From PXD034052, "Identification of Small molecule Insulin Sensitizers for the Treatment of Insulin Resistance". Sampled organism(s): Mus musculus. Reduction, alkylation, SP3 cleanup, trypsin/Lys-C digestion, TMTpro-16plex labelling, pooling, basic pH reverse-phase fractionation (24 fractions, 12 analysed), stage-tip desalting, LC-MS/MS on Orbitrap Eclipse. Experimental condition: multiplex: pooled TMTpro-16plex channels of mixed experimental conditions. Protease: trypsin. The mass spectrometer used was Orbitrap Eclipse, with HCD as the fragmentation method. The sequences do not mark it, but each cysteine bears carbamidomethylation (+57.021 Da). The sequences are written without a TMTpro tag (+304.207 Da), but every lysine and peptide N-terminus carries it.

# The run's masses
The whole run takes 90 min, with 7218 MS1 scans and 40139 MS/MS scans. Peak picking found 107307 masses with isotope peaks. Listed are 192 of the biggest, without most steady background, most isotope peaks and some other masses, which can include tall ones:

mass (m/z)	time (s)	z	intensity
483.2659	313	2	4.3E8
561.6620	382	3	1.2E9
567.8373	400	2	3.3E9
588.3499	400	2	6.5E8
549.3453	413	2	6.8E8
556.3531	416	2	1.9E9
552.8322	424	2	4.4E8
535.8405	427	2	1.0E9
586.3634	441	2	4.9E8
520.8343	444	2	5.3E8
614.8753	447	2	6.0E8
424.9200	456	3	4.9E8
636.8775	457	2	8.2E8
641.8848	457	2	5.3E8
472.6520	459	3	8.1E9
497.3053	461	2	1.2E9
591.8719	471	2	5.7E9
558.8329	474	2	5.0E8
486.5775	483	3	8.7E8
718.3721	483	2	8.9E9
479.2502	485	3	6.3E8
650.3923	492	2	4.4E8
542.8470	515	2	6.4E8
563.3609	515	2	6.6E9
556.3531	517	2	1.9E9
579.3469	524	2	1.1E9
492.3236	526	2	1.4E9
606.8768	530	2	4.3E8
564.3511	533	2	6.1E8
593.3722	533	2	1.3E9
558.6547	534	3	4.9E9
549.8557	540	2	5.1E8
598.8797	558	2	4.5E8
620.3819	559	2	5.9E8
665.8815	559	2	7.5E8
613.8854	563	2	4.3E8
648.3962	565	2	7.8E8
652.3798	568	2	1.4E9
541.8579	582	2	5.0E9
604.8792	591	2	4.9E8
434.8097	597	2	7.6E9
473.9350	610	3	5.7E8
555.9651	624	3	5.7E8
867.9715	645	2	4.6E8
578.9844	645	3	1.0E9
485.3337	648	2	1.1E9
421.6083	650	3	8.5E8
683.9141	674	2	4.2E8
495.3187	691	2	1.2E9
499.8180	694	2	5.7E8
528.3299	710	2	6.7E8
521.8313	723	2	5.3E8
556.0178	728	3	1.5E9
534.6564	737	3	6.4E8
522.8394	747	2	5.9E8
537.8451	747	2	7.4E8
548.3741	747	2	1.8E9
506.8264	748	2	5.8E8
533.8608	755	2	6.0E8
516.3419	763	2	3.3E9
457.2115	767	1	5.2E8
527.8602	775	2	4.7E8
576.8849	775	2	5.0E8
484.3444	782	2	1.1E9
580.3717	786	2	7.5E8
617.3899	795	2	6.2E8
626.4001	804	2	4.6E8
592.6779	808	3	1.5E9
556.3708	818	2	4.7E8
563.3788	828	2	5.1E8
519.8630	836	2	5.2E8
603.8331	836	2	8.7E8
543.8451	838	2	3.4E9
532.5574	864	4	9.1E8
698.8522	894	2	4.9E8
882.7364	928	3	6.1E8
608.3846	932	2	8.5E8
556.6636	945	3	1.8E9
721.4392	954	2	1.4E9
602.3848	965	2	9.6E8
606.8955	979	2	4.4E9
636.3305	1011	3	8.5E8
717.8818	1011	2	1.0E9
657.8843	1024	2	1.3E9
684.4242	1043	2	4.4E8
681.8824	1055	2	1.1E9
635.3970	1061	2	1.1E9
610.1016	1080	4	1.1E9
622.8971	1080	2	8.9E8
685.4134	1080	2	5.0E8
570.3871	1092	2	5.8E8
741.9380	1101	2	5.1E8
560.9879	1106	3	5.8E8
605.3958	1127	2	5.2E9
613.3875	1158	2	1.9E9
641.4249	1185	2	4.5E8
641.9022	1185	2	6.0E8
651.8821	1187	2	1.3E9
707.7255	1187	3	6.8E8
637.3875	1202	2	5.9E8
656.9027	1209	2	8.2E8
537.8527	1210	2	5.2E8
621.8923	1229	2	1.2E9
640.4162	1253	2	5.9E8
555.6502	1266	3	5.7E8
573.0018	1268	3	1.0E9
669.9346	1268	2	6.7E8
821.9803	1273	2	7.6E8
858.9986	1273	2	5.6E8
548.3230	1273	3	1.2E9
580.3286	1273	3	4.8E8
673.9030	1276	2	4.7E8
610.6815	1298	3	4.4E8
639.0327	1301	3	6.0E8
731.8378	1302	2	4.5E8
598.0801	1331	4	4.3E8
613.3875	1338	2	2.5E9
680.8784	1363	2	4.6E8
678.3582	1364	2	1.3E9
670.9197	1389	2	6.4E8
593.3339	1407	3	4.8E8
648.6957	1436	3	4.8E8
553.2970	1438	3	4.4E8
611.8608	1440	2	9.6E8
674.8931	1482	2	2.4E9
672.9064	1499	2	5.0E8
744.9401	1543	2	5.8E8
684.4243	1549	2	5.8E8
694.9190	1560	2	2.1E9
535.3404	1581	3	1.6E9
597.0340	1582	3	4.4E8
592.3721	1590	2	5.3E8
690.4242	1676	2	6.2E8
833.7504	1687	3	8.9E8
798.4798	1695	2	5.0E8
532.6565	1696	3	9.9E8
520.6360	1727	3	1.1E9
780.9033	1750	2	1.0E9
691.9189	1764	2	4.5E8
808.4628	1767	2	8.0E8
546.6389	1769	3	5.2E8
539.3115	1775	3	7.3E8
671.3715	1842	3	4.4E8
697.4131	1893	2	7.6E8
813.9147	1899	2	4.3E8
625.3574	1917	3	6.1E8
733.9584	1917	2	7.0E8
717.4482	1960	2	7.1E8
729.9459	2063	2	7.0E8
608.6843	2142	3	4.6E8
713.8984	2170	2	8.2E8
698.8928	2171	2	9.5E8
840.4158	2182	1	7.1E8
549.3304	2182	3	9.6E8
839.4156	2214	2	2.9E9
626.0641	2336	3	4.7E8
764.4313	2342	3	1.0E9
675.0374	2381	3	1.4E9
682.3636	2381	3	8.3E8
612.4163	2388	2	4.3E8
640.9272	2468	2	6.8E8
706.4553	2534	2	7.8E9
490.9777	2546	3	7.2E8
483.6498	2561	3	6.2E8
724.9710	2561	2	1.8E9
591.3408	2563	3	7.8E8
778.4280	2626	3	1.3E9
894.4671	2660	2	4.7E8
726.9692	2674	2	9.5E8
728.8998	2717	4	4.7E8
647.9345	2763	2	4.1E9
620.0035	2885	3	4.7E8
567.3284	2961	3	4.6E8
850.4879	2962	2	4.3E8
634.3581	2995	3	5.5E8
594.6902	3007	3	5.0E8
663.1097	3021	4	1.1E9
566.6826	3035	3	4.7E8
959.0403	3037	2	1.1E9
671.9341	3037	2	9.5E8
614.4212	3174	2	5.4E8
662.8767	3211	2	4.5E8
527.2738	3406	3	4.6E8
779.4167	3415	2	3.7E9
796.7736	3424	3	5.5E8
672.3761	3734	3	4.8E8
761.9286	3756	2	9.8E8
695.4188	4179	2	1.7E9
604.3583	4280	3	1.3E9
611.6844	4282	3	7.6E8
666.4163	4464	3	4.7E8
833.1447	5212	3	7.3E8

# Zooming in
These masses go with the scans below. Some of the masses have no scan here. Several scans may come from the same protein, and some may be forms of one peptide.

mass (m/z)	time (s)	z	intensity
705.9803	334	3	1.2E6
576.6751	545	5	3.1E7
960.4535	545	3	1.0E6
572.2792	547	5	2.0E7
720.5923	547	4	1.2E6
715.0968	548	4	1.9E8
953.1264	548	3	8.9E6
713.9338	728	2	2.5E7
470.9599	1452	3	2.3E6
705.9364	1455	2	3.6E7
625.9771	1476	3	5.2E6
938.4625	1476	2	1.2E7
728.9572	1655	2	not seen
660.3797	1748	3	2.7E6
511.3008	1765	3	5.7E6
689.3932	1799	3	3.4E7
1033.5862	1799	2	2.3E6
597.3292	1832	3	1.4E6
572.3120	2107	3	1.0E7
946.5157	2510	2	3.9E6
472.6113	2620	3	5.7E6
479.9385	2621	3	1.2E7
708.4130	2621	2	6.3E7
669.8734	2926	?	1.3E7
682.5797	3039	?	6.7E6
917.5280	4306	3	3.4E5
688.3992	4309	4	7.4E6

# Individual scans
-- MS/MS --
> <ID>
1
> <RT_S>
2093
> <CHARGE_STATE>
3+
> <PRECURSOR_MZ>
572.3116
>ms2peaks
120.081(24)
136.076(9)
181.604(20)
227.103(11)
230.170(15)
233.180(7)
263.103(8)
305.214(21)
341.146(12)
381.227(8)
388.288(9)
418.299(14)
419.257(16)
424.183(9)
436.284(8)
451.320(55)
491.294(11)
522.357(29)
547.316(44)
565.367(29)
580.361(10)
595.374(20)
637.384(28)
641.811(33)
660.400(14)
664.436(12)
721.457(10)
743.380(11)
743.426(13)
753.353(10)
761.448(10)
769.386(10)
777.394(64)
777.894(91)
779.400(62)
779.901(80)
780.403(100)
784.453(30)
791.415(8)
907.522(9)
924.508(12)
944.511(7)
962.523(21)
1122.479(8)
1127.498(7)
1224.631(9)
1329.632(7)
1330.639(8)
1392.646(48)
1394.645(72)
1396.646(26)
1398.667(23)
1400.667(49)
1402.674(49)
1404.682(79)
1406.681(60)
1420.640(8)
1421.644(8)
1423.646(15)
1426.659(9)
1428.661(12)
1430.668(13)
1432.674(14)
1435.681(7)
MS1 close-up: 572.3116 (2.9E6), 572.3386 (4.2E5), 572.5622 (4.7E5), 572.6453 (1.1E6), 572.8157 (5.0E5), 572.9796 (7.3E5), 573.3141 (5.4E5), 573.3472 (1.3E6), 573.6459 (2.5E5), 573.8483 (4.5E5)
Best candidate: none found

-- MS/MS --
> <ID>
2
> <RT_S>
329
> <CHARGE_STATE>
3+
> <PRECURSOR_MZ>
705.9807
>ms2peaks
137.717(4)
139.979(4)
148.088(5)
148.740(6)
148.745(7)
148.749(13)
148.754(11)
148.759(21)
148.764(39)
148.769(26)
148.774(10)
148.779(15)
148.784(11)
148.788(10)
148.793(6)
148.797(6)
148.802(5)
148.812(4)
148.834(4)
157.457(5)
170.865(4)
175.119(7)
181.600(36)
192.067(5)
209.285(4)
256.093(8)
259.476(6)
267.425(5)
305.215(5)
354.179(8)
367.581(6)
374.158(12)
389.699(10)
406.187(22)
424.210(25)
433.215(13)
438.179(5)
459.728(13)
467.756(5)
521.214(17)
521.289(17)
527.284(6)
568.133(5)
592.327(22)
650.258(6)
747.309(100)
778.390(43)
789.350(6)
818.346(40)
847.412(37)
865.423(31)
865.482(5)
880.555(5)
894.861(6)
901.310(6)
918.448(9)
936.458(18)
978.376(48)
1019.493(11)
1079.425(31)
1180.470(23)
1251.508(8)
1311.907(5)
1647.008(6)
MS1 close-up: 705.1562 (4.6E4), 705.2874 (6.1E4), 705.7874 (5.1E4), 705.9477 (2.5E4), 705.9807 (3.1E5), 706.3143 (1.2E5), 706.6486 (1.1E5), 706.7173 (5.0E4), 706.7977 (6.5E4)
Best candidate: SEADASATTCAPEDCAR
P(correct): 0.99
From: A-kinase anchor protein 9 (Akap9, Q70FJ1)
Annotation: 175.119 = y1; 406.187 = y3; 521.214 = y4; 650.258 = y5; 747.309 = y6; 374.158 = y6++; 818.346 = y7; 978.376 = y8; 1079.425 = y9; 1180.470 = y10; 1251.508 = y11; 521.289 = b2; 592.327 = b3; 778.390 = b5; 865.423 = b6; 936.458 = b7; 847.412 = b6-H2O; 918.448 = b7-H2O; 1019.493 = b8-H2O; 305.215 = intact tag

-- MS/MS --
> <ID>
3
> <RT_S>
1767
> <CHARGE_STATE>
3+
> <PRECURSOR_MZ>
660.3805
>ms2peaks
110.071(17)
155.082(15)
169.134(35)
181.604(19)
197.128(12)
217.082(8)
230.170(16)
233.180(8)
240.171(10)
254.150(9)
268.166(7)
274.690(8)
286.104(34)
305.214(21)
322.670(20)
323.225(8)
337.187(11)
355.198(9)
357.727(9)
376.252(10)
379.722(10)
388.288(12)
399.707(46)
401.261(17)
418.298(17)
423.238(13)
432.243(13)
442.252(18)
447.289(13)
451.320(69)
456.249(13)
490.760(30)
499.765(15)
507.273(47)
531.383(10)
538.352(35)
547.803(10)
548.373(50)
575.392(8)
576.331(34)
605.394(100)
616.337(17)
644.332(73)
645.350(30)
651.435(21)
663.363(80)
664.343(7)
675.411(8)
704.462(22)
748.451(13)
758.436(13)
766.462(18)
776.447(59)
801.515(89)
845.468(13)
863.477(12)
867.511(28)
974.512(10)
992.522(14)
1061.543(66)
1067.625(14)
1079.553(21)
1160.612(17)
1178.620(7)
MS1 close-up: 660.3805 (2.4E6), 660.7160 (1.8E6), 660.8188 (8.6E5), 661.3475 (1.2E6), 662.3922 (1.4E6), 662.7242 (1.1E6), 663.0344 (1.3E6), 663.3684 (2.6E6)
Best candidate: AAESISESVPVGPK
P(correct): 0.99
From: Ubiquitin carboxyl-terminal hydrolase 5 (Usp5, P56399)
Annotation: 451.320 = y1; 548.373 = y2; 274.690 = y2++; 605.394 = y3; 704.462 = y4; 801.515 = y5; 401.261 = y5++; 376.252 = b1; 447.289 = b2; 576.331 = b3; 663.363 = b4; 776.447 = b5; 863.477 = b6; 992.522 = b7; 1079.553 = b8; 1178.620 = b9; 645.350 = b4-H2O; 758.436 = b5-H2O; 845.468 = b6-H2O; 974.512 = b7-H2O; 1061.543 = b8-H2O; 1160.612 = b9-H2O; 748.451 = a5; 155.082 = int(GP); 169.134 = int(VP-CO); 197.128 = int(VP); 217.082 = int(ES); 254.150 = int(PVG); 305.214 = intact tag

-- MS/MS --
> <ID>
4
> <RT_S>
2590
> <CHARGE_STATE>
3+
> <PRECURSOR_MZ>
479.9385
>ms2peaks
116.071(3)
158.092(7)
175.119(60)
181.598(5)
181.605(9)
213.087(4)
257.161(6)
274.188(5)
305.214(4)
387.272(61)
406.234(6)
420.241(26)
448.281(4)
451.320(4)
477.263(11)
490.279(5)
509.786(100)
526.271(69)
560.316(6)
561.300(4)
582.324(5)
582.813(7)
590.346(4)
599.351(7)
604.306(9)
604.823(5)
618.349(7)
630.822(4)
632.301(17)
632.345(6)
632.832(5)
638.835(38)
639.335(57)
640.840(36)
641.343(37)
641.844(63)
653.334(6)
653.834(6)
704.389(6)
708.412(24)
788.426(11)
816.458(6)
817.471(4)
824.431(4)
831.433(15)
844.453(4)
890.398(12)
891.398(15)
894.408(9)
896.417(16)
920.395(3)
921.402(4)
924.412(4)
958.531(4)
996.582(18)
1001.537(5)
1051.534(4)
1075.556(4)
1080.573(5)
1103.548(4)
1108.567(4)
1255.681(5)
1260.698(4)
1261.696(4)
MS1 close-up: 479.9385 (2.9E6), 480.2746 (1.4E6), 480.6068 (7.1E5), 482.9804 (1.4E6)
Best candidate: DGLGGLPDIVR plus a sodium ion in place of a proton (+21.982 Da), site not determined
P(correct): 0.90
From: Ubiquitin carboxyl-terminal hydrolase 5 (Usp5, P56399)
Annotation: 175.119 = y1; 274.188 = y2; 387.272 = y3; 509.786 = y10++; 420.241 = b1; 477.263 = b2; 590.346 = b3; 704.389 = b5; 817.471 = b6; 1051.534 = b8; 158.092 = y1-NH3; 257.161 = y2-NH3; 604.306 = y5-NH3; 831.433 = y8-NH3; 1001.537 = y10-NH3; 305.214 = intact tag

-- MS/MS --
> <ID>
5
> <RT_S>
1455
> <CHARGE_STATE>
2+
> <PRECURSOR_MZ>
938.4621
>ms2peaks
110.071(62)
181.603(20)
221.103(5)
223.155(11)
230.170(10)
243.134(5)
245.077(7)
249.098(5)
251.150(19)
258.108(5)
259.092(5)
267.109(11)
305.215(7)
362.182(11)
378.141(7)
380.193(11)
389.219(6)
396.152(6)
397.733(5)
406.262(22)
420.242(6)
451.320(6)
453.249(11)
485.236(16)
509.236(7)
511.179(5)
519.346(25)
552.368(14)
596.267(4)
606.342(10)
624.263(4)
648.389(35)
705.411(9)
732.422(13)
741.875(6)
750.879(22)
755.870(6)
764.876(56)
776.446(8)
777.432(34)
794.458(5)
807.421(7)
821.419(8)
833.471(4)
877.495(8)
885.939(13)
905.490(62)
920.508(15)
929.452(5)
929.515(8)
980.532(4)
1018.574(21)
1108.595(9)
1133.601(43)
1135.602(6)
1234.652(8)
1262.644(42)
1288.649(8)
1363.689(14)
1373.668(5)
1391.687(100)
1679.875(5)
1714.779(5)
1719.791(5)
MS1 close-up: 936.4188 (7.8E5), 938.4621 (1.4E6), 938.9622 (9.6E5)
Best candidate: TIEEQLDEEHLES
P(correct): 0.99
From: PALM2-AKAP2 fusion protein (Pakap, O54931)
Annotation: 485.236 = y4; 406.262 = b1; 519.346 = b2; 648.389 = b3; 777.432 = b4; 905.490 = b5; 1018.574 = b6; 1133.601 = b7; 1262.644 = b8; 1391.687 = b9; 764.876 = b10++; 821.419 = b11++; 885.939 = b12++; 596.267 = y5-H2O; 1373.668 = b9-H2O; 755.870 = b10-H2O++; 877.495 = a5; 1234.652 = a8; 1363.689 = a9; 929.452 = precursor-H2O++; 223.155 = int(HL-CO); 243.134 = int(IE); 245.077 = int(DE); 249.098 = int(EH-H2O); 251.150 = int(HL); 258.108 = int(EQ); 259.092 = int(EE); 267.109 = int(EH); 362.182 = int(EHL-H2O); 378.141 = int(EEH-H2O); 380.193 = int(EHL); 396.152 = int(EEH); 509.236 = int(EEHL); 511.179 = int(DEEH); 110.071 = Imm-H; 305.215 = intact tag

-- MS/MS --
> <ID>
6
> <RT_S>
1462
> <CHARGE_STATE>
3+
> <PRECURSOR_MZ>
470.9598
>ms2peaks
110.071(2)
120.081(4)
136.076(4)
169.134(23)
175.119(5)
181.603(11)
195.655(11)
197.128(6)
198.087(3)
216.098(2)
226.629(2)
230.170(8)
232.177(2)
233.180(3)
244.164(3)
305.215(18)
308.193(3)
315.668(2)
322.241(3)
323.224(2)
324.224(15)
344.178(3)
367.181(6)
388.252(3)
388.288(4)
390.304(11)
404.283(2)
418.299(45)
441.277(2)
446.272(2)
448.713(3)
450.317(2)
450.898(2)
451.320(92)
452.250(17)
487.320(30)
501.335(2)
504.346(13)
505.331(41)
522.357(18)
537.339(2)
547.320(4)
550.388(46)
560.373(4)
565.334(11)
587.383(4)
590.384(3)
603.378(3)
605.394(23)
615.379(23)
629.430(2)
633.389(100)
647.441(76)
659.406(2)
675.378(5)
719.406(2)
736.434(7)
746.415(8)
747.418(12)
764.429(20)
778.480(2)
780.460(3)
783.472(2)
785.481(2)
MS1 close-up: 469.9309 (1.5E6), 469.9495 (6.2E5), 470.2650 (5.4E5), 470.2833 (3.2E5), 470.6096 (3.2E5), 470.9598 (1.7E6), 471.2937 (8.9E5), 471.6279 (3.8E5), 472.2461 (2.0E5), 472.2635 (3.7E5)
Best candidate: ISQMPVK
P(correct): 0.98
From: BTB/POZ domain-containing protein KCTD5 (Kctd5, Q8VC57)
Annotation: 451.320 = y1; 550.388 = y2; 647.441 = y3; 324.224 = y3++; 778.480 = y4; 418.299 = b1; 505.331 = b2; 633.389 = b3; 764.429 = b4; 629.430 = y3-H2O; 487.320 = b2-H2O; 615.379 = b3-H2O; 746.415 = b4-H2O; 390.304 = a1; 605.394 = a3; 736.434 = a4; 169.134 = int(PV-CO); 197.128 = int(PV); 198.087 = int(SQ-H2O); 216.098 = int(SQ); 305.215 = intact tag

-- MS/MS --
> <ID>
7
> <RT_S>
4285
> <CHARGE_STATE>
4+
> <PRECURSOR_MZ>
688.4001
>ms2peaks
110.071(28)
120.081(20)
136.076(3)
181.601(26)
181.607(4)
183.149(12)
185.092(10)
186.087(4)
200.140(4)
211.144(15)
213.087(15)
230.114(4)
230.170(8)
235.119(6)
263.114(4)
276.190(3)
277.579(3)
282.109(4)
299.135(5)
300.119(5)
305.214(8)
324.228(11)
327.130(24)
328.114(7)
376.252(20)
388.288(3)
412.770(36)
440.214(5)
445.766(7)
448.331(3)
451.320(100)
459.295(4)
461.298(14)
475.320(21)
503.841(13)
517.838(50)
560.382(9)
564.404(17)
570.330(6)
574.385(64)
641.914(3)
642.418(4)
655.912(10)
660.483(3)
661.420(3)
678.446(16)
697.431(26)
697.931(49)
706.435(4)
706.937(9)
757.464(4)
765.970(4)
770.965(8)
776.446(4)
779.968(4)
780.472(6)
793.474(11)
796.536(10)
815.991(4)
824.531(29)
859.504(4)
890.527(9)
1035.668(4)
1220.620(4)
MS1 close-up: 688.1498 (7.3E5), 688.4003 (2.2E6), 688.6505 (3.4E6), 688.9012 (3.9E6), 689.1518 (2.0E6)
Best candidate: AVVLHPLLYTFASGSPDNIK
P(correct): 0.99
From: Pleiotropic regulator 1 (Plrg1, Q922V4)
Annotation: 451.320 = y1; 564.404 = y2; 678.446 = y3; 793.474 = y4; 890.527 = y5; 445.766 = y5++; 376.252 = b1; 475.320 = b2; 574.385 = b3; 824.531 = b5; 412.770 = b5++; 461.298 = b6++; 517.838 = b7++; 655.912 = b9++; 706.435 = b10++; 779.968 = b11++; 661.420 = y3-NH3; 776.446 = y4-NH3; 697.431 = b10-H2O++; 770.965 = b11-H2O++; 796.536 = a5; 183.149 = int(PL-CO); 185.092 = int(SP); 211.144 = int(PL); 213.087 = int(PD); 235.119 = int(HP); 282.109 = int(SPD-H2O); 300.119 = int(SPD); 324.228 = int(PLL); 327.130 = int(PDN); 440.214 = int(PDNI); 110.071 = Imm-H; 120.081 = Imm-F; 136.076 = Imm-Y; 305.214 = intact tag; 780.472 = b11++ 13C

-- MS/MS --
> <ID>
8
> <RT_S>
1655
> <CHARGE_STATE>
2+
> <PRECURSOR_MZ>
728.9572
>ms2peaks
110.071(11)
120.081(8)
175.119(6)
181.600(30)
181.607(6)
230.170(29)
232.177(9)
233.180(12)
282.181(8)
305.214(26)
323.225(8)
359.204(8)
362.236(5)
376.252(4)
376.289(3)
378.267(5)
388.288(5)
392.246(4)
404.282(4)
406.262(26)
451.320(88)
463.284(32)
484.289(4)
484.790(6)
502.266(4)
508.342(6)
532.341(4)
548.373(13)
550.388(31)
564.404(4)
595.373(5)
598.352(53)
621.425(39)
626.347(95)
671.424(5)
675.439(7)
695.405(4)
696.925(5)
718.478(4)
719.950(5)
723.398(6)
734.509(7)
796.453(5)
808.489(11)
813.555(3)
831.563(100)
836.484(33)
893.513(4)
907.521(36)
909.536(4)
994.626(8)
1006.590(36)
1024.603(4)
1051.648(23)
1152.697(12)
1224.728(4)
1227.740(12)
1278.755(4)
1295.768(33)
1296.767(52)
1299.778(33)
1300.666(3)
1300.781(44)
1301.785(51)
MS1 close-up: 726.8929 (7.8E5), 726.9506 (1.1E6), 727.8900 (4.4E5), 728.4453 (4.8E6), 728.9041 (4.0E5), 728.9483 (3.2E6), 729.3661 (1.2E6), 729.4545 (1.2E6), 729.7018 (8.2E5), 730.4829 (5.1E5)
Best candidate: TGYPLAVK
P(correct): 0.99
From: Ubiquitin carboxyl-terminal hydrolase 5 (Usp5, P56399)
Annotation: 451.320 = y1; 550.388 = y2; 621.425 = y3; 734.509 = y4; 831.563 = y5; 994.626 = y6; 1051.648 = y7; 406.262 = b1; 463.284 = b2; 626.347 = b3; 723.398 = b4; 836.484 = b5; 907.521 = b6; 1006.590 = b7; 378.267 = a1; 598.352 = a3; 695.405 = a4; 808.489 = a5; 719.950 = precursor-H2O++; 282.181 = int(PLA); 305.214 = intact tag

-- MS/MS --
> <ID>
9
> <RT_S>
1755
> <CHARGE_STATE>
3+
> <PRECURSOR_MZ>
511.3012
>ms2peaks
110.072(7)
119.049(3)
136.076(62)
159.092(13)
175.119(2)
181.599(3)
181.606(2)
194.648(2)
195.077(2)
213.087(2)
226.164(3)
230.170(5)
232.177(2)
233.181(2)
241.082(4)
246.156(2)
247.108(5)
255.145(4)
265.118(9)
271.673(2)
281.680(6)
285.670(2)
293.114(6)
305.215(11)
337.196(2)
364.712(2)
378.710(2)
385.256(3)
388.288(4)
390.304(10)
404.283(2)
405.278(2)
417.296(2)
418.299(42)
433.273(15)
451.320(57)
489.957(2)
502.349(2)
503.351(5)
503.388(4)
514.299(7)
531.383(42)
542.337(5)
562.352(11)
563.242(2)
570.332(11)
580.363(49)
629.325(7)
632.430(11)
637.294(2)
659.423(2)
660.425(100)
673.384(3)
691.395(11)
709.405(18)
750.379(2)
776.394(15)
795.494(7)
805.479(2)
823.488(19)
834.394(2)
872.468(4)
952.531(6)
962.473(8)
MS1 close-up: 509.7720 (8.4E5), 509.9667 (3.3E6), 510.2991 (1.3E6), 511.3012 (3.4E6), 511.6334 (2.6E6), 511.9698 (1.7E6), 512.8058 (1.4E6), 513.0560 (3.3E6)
Best candidate: LLEYEEK
P(correct): 0.99
From: Ubiquitin carboxyl-terminal hydrolase 5 (Usp5, P56399)
Annotation: 451.320 = y1; 226.164 = y1++; 580.363 = y2; 709.405 = y3; 872.468 = y4; 418.299 = b1; 531.383 = b2; 660.425 = b3; 823.488 = b4; 952.531 = b5; 562.352 = y2-H2O; 281.680 = y2-H2O++; 691.395 = y3-H2O; 805.479 = b4-H2O; 390.304 = a1; 503.388 = a2; 632.430 = a3; 795.494 = a4; 265.118 = int(EY-CO); 293.114 = int(EY); 136.076 = Imm-Y; 305.215 = intact tag

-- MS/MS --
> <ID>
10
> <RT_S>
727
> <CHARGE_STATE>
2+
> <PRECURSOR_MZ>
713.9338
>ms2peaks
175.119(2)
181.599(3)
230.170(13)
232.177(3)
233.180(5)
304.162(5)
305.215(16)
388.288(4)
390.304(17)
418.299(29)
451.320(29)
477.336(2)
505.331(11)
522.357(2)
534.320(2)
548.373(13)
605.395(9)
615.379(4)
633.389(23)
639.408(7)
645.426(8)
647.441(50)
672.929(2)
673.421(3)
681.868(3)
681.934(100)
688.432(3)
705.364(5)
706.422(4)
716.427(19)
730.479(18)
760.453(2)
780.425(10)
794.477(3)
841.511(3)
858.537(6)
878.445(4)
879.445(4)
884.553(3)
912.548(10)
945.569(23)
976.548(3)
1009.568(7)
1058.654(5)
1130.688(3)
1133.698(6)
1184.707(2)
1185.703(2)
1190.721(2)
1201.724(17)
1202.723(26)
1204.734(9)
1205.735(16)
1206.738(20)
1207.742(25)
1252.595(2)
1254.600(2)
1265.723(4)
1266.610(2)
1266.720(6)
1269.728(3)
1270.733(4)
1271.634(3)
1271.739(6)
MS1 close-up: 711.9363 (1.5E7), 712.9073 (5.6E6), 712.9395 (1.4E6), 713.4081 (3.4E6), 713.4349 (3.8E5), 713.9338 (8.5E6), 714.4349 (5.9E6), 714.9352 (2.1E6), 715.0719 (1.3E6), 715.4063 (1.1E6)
Relative to scan 6, this peptide measures about 16.00 Da heavier. Recurring here: that scan's b1, b2, b3, y1 and y3. Shifted by that mass: that scan's b4 to 780.425, y4 to 794.477.
Best candidate: ISQM(+15.99)PVK
P(correct): 0.95
From: BTB/POZ domain-containing protein KCTD5 (Kctd5, Q8VC57)
Annotation: 451.320 = y1; 647.441 = y3; 794.477 = y4; 1009.568 = y6; 418.299 = b1; 505.331 = b2; 633.389 = b3; 780.425 = b4; 976.548 = b6; 730.479 = y4-CH4SO; 858.537 = y5-CH4SO; 945.569 = y6-CH4SO; 615.379 = b3-H2O; 716.427 = b4-CH4SO; 912.548 = b6-CH4SO; 390.304 = a1; 477.336 = a2; 605.395 = a3; 681.934 = precursor-CH4SO++; 305.215 = intact tag

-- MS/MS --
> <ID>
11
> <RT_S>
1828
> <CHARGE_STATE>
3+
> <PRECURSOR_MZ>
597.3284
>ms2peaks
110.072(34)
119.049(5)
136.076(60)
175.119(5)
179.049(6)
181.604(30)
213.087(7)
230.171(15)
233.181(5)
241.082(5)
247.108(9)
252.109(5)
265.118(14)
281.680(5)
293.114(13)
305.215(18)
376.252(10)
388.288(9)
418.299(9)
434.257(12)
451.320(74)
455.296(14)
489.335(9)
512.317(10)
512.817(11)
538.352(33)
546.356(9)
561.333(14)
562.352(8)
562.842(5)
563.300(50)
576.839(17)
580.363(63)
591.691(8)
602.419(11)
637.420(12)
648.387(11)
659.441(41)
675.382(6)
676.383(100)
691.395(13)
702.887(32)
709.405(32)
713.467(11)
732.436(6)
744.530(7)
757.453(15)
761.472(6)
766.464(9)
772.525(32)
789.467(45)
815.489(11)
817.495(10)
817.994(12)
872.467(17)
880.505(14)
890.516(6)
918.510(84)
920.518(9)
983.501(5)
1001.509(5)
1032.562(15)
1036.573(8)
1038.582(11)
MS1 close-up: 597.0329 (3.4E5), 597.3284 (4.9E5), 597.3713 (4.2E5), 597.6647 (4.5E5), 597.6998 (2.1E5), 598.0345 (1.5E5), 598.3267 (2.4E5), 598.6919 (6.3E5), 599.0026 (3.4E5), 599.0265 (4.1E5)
Against scan 9, the neutral mass is about 258.08 Da heavier. The peaks in common include that scan's y1, y2, y3 and y4. Moved by the same mass: that scan's b1 to 676.383 (b3 here), b2 to 789.467 (b4 here), b3 to 918.510 (b5 here).
Best candidate: EELLEYEEK
P(correct): 0.99
From: Ubiquitin carboxyl-terminal hydrolase 5 (Usp5, P56399)
Annotation: 451.320 = y1; 580.363 = y2; 709.405 = y3; 872.467 = y4; 1001.509 = y5; 434.257 = b1; 563.300 = b2; 676.383 = b3; 789.467 = b4; 918.510 = b5; 562.352 = y2-H2O; 281.680 = y2-H2O++; 691.395 = y3-H2O; 983.501 = y5-H2O; 648.387 = a3; 761.472 = a4; 890.516 = a5; 265.118 = int(EY-CO); 293.114 = int(EY); 136.076 = Imm-Y; 305.215 = intact tag

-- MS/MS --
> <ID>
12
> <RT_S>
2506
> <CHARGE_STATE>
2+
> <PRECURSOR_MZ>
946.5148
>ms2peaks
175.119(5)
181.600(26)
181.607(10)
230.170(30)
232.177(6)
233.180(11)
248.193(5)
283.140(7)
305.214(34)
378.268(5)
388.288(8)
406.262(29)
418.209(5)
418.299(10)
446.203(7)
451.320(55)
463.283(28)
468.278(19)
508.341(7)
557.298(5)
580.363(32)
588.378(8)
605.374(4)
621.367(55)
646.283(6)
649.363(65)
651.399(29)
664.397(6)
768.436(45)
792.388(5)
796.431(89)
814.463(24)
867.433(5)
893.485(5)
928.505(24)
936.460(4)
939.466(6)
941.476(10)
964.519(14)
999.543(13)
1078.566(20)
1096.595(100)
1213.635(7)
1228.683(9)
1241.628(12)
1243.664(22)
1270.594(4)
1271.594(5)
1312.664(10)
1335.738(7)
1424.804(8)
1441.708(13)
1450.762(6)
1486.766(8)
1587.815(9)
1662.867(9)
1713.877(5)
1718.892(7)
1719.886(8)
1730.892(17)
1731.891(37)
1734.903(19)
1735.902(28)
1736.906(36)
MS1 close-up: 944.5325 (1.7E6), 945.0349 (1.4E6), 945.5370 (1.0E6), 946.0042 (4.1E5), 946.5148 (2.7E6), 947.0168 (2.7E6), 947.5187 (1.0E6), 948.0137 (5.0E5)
Best candidate: TGWFPANYAEK
P(correct): 0.99
From: Intersectin-1 (Itsn1, Q9Z0R4)
Annotation: 451.320 = y1; 580.363 = y2; 651.399 = y3; 814.463 = y4; 928.505 = y5; 999.543 = y6; 1096.595 = y7; 1243.664 = y8; 1486.766 = y10; 406.262 = b1; 463.283 = b2; 649.363 = b3; 796.431 = b4; 893.485 = b5; 964.519 = b6; 1078.566 = b7; 1241.628 = b8; 1312.664 = b9; 1441.708 = b10; 378.268 = a1; 621.367 = a3; 768.436 = a4; 1213.635 = a8; 283.140 = int(PAN); 446.203 = int(PANY); 646.283 = int(PANYAE); 305.214 = intact tag

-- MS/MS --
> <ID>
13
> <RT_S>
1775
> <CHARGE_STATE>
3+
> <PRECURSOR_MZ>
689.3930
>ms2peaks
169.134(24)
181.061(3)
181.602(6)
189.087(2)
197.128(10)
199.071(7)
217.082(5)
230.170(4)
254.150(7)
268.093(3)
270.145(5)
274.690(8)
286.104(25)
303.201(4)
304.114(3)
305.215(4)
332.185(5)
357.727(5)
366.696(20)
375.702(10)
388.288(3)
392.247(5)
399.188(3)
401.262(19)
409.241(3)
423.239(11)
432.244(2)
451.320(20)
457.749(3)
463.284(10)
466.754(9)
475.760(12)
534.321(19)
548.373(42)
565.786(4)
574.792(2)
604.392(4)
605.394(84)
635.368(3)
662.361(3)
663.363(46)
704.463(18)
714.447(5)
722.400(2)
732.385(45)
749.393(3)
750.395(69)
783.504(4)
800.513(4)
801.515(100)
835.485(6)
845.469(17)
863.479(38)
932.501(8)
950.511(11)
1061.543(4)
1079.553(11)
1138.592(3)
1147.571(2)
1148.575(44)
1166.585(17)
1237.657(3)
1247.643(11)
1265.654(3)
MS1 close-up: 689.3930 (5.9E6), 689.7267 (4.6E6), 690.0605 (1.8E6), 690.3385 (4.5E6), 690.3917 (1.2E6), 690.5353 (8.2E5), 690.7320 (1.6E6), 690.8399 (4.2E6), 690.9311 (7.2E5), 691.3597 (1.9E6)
Compared with scan 3, the neutral mass is about 87.04 Da heavier. Recurring here: that scan's y1, y2, y2++, y3, y4, y5 and y5++. Moved by the same mass: that scan's b1 to 463.284 (b2 here), b2 to 534.321 (b3 here), b3 to 663.363 (b4 here), b4 to 750.395 (b5 here), b5 to 863.479 (b6 here).
Best candidate: SAAESISESVPVGPK
P(correct): 0.99
From: Ubiquitin carboxyl-terminal hydrolase 5 (Usp5, P56399)
Annotation: 451.320 = y1; 548.373 = y2; 274.690 = y2++; 605.394 = y3; 303.201 = y3++; 704.463 = y4; 801.515 = y5; 401.262 = y5++; 392.247 = b1; 463.284 = b2; 534.321 = b3; 663.363 = b4; 750.395 = b5; 863.479 = b6; 950.511 = b7; 1079.553 = b8; 1166.585 = b9; 1265.654 = b10; 732.385 = b5-H2O; 845.469 = b6-H2O; 932.501 = b7-H2O; 1061.543 = b8-H2O; 1148.575 = b9-H2O; 1247.643 = b10-H2O; 635.368 = a4; 722.400 = a5; 835.485 = a6; 1138.592 = a9; 1237.657 = a10; 169.134 = int(VP-CO); 189.087 = int(ES-CO); 197.128 = int(VP); 199.071 = int(ES-H2O); 217.082 = int(ES); 254.150 = int(PVG); 286.104 = int(SES-H2O); 304.114 = int(SES); 305.215 = intact tag

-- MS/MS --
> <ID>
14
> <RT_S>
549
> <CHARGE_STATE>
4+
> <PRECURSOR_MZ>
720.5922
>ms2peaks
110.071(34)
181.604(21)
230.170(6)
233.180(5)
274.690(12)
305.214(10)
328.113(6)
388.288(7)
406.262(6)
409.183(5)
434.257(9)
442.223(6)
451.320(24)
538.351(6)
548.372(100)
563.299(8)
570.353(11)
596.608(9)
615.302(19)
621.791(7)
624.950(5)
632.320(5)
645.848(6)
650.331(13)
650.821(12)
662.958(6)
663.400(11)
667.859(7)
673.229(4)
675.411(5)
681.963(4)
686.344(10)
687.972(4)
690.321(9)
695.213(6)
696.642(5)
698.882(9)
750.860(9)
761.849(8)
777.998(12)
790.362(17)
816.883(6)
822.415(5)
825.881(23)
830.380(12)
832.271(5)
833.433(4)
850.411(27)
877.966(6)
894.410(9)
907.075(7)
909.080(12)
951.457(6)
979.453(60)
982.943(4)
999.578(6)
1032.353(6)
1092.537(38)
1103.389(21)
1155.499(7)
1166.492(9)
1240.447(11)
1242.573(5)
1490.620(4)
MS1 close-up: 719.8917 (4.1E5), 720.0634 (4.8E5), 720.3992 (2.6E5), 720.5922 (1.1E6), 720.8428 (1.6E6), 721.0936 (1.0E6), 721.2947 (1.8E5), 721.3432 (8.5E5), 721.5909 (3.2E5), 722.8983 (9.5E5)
Best candidate: EESAEELHAAEHPDDTEDPK + a sodium ion in place of a proton (+21.982 Da) (site open)
P(correct): 0.90
From: Small acidic protein (Smap, Q9R0P4)
Annotation: 451.320 = y1; 548.372 = y2; 274.690 = y2++; 663.400 = y3; 1242.573 = y8; 621.791 = y8++; 690.321 = y9++; 790.362 = y11++; 825.881 = y12++; 894.410 = y13++; 596.608 = y13+++; 434.257 = b1; 563.299 = b2; 650.331 = b3; 850.411 = b5; 979.453 = b6; 1092.537 = b7; 615.302 = b8++; 650.821 = b9++; 686.344 = b10++; 750.860 = b11++; 662.958 = b15+++; 696.642 = b16+++; 1166.492 = b18++; 777.998 = b18+++; 816.883 = y12-H2O++; 632.320 = b3-H2O; 406.262 = a1; 822.415 = a5; 951.457 = a6; 409.183 = int(HAAE); 695.213 = int(PDD(+21.98)TED); 110.071 = Imm-H; 305.214 = intact tag

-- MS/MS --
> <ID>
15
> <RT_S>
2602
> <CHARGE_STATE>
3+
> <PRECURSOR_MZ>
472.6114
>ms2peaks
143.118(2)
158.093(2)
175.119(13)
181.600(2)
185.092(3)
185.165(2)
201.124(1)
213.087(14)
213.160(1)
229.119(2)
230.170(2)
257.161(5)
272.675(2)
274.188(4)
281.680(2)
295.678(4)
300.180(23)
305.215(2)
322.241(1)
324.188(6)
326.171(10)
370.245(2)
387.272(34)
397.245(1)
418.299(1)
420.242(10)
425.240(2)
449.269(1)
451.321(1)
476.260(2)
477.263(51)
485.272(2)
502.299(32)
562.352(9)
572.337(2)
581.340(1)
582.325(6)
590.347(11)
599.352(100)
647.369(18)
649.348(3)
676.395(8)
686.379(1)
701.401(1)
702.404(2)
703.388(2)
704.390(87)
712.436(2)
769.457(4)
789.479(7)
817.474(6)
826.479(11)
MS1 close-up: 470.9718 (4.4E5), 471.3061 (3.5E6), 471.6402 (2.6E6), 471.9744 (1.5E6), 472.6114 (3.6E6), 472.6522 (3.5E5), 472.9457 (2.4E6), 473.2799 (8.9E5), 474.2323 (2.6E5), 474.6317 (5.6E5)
Compared with scan 4, the neutral mass is about 21.98 Da lighter. Recurring here: scan 4's b1, b2, b3, b5, b6, y1, y2 and y3.
Best candidate: DGLGGLPDIVR
P(correct): 0.99
From: Ubiquitin carboxyl-terminal hydrolase 5 (Usp5, P56399)
Annotation: 175.119 = y1; 274.188 = y2; 387.272 = y3; 502.299 = y4; 599.352 = y5; 300.180 = y5++; 712.436 = y6; 769.457 = y7; 826.479 = y8; 420.242 = b1; 477.263 = b2; 590.347 = b3; 647.369 = b4; 704.390 = b5; 817.474 = b6; 158.093 = y1-NH3; 257.161 = y2-NH3; 370.245 = y3-NH3; 485.272 = y4-NH3; 581.340 = y5-H2O; 582.325 = y5-NH3; 572.337 = b3-H2O; 686.379 = b5-H2O; 449.269 = a2; 562.352 = a3; 676.395 = a5; 789.479 = a6; 185.092 = int(PD-CO); 185.165 = int(IV-CO); 201.124 = int(DI-CO); 213.087 = int(PD); 213.160 = int(IV); 229.119 = int(DI); 326.171 = int(LPD); 425.240 = int(PDIV); 305.215 = intact tag

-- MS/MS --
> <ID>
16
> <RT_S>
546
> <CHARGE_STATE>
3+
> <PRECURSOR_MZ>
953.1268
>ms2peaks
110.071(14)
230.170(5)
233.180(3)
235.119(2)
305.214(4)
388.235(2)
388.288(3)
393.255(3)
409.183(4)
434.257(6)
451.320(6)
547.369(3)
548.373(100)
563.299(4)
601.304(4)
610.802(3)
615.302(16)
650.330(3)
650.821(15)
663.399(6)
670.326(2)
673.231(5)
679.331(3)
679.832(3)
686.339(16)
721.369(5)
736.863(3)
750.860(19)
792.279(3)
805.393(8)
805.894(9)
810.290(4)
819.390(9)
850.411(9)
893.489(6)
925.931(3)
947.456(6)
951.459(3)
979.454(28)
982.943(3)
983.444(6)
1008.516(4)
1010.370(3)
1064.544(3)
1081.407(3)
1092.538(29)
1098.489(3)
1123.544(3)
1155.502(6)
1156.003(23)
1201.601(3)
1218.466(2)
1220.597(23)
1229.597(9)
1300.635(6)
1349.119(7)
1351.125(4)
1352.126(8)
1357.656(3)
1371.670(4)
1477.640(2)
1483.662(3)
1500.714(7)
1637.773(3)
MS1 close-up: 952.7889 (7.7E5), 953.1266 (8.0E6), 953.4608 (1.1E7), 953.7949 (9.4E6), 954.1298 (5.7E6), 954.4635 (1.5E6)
Relative to scan 14, the neutral mass is about 21.98 Da lighter. The peaks in common include that scan's b7, b8++, b9++, b10++, b11++, y1, y2 and y3. Shifted by that mass, divided by the ion's charge: scan 14's b18++ to 1155.502, y8 to 1220.597, y8++ to 610.802, y9++ to 679.331.
Best candidate: EESAEELHAAEHPDDTEDPK
P(correct): 0.99
From: Small acidic protein (Smap, Q9R0P4)
Annotation: 451.320 = y1; 548.373 = y2; 663.399 = y3; 893.489 = y5; 1008.516 = y6; 1123.544 = y7; 1220.597 = y8; 610.802 = y8++; 1357.656 = y9; 679.331 = y9++; 434.257 = b1; 563.299 = b2; 650.330 = b3; 721.369 = b4; 850.411 = b5; 979.454 = b6; 1092.538 = b7; 1229.597 = b8; 615.302 = b8++; 1300.635 = b9; 650.821 = b9++; 1371.670 = b10; 686.339 = b10++; 1500.714 = b11; 750.860 = b11++; 1637.773 = b12; 819.390 = b12++; 982.943 = b15++; 1155.502 = b18++; 670.326 = y9-H2O++; 951.459 = a6; 1064.544 = a7; 1201.601 = a8; 947.456 = precursor-NH3+++; 235.119 = int(HP); 409.183 = int(HAAE); 673.231 = int(PDDTED); 110.071 = Imm-H; 305.214 = intact tag; 679.832 = y9++ 13C; 983.444 = b15++ 13C

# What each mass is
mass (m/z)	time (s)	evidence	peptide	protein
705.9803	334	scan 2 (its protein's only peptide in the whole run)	SEADASATTCAPEDCAR	Akap9 (rests on one peptide)
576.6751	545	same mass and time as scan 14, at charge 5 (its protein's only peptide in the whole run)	EESAEELHAAEHPDDTEDPK + a sodium ion in place of a proton (+21.982 Da) (site open)	Smap (rests on one peptide)
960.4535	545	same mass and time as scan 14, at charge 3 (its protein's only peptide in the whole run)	EESAEELHAAEHPDDTEDPK and a sodium ion in place of a proton (+21.982 Da), position not fixed by the fragments	Smap (rests on one peptide)
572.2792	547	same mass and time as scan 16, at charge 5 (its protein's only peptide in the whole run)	EESAEELHAAEHPDDTEDPK	Smap (rests on one peptide)
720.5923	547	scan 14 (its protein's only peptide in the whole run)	EESAEELHAAEHPDDTEDPK with a sodium ion in place of a proton (+21.982 Da) (unlocalised)	Smap (rests on one peptide)
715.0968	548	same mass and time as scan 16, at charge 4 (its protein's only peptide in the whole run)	EESAEELHAAEHPDDTEDPK	Smap (rests on one peptide)
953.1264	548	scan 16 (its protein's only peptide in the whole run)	EESAEELHAAEHPDDTEDPK	Smap (rests on one peptide)
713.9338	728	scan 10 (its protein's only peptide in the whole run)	ISQM(+15.99)PVK	Kctd5 (rests on one peptide)
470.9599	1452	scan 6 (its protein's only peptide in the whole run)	ISQMPVK	Kctd5 (rests on one peptide)
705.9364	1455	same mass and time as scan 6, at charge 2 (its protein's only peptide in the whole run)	ISQMPVK	Kctd5 (rests on one peptide)
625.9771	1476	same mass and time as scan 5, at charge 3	TIEEQLDEEHLES	Pakap
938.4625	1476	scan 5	TIEEQLDEEHLES	Pakap
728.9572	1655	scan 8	TGYPLAVK	Usp5
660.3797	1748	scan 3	AAESISESVPVGPK	Usp5
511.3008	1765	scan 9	LLEYEEK	Usp5
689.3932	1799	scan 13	SAAESISESVPVGPK	Usp5
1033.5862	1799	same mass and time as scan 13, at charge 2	SAAESISESVPVGPK	Usp5
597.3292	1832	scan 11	EELLEYEEK	Usp5
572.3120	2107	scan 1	not assigned	-
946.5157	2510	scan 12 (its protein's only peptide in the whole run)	TGWFPANYAEK	Itsn1 (rests on one peptide)
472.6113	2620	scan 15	DGLGGLPDIVR	Usp5
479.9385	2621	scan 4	DGLGGLPDIVR, carrying a sodium ion in place of a proton (+21.982 Da) at an undetermined site	Usp5
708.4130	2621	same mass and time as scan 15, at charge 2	DGLGGLPDIVR	Usp5
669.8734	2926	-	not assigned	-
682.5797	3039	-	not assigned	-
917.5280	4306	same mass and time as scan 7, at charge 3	AVVLHPLLYTFASGSPDNIK	Plrg1
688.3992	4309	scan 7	AVVLHPLLYTFASGSPDNIK	Plrg1

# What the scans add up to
- Scans 3, 4, 8, 9, 11, 13 and 15: 6 peptides of Ubiquitin carboxyl-terminal hydrolase 5 (Usp5, P56399). These scans cover residues 134-144, 240-247, 500-508 and 779-793 of its 858 residues.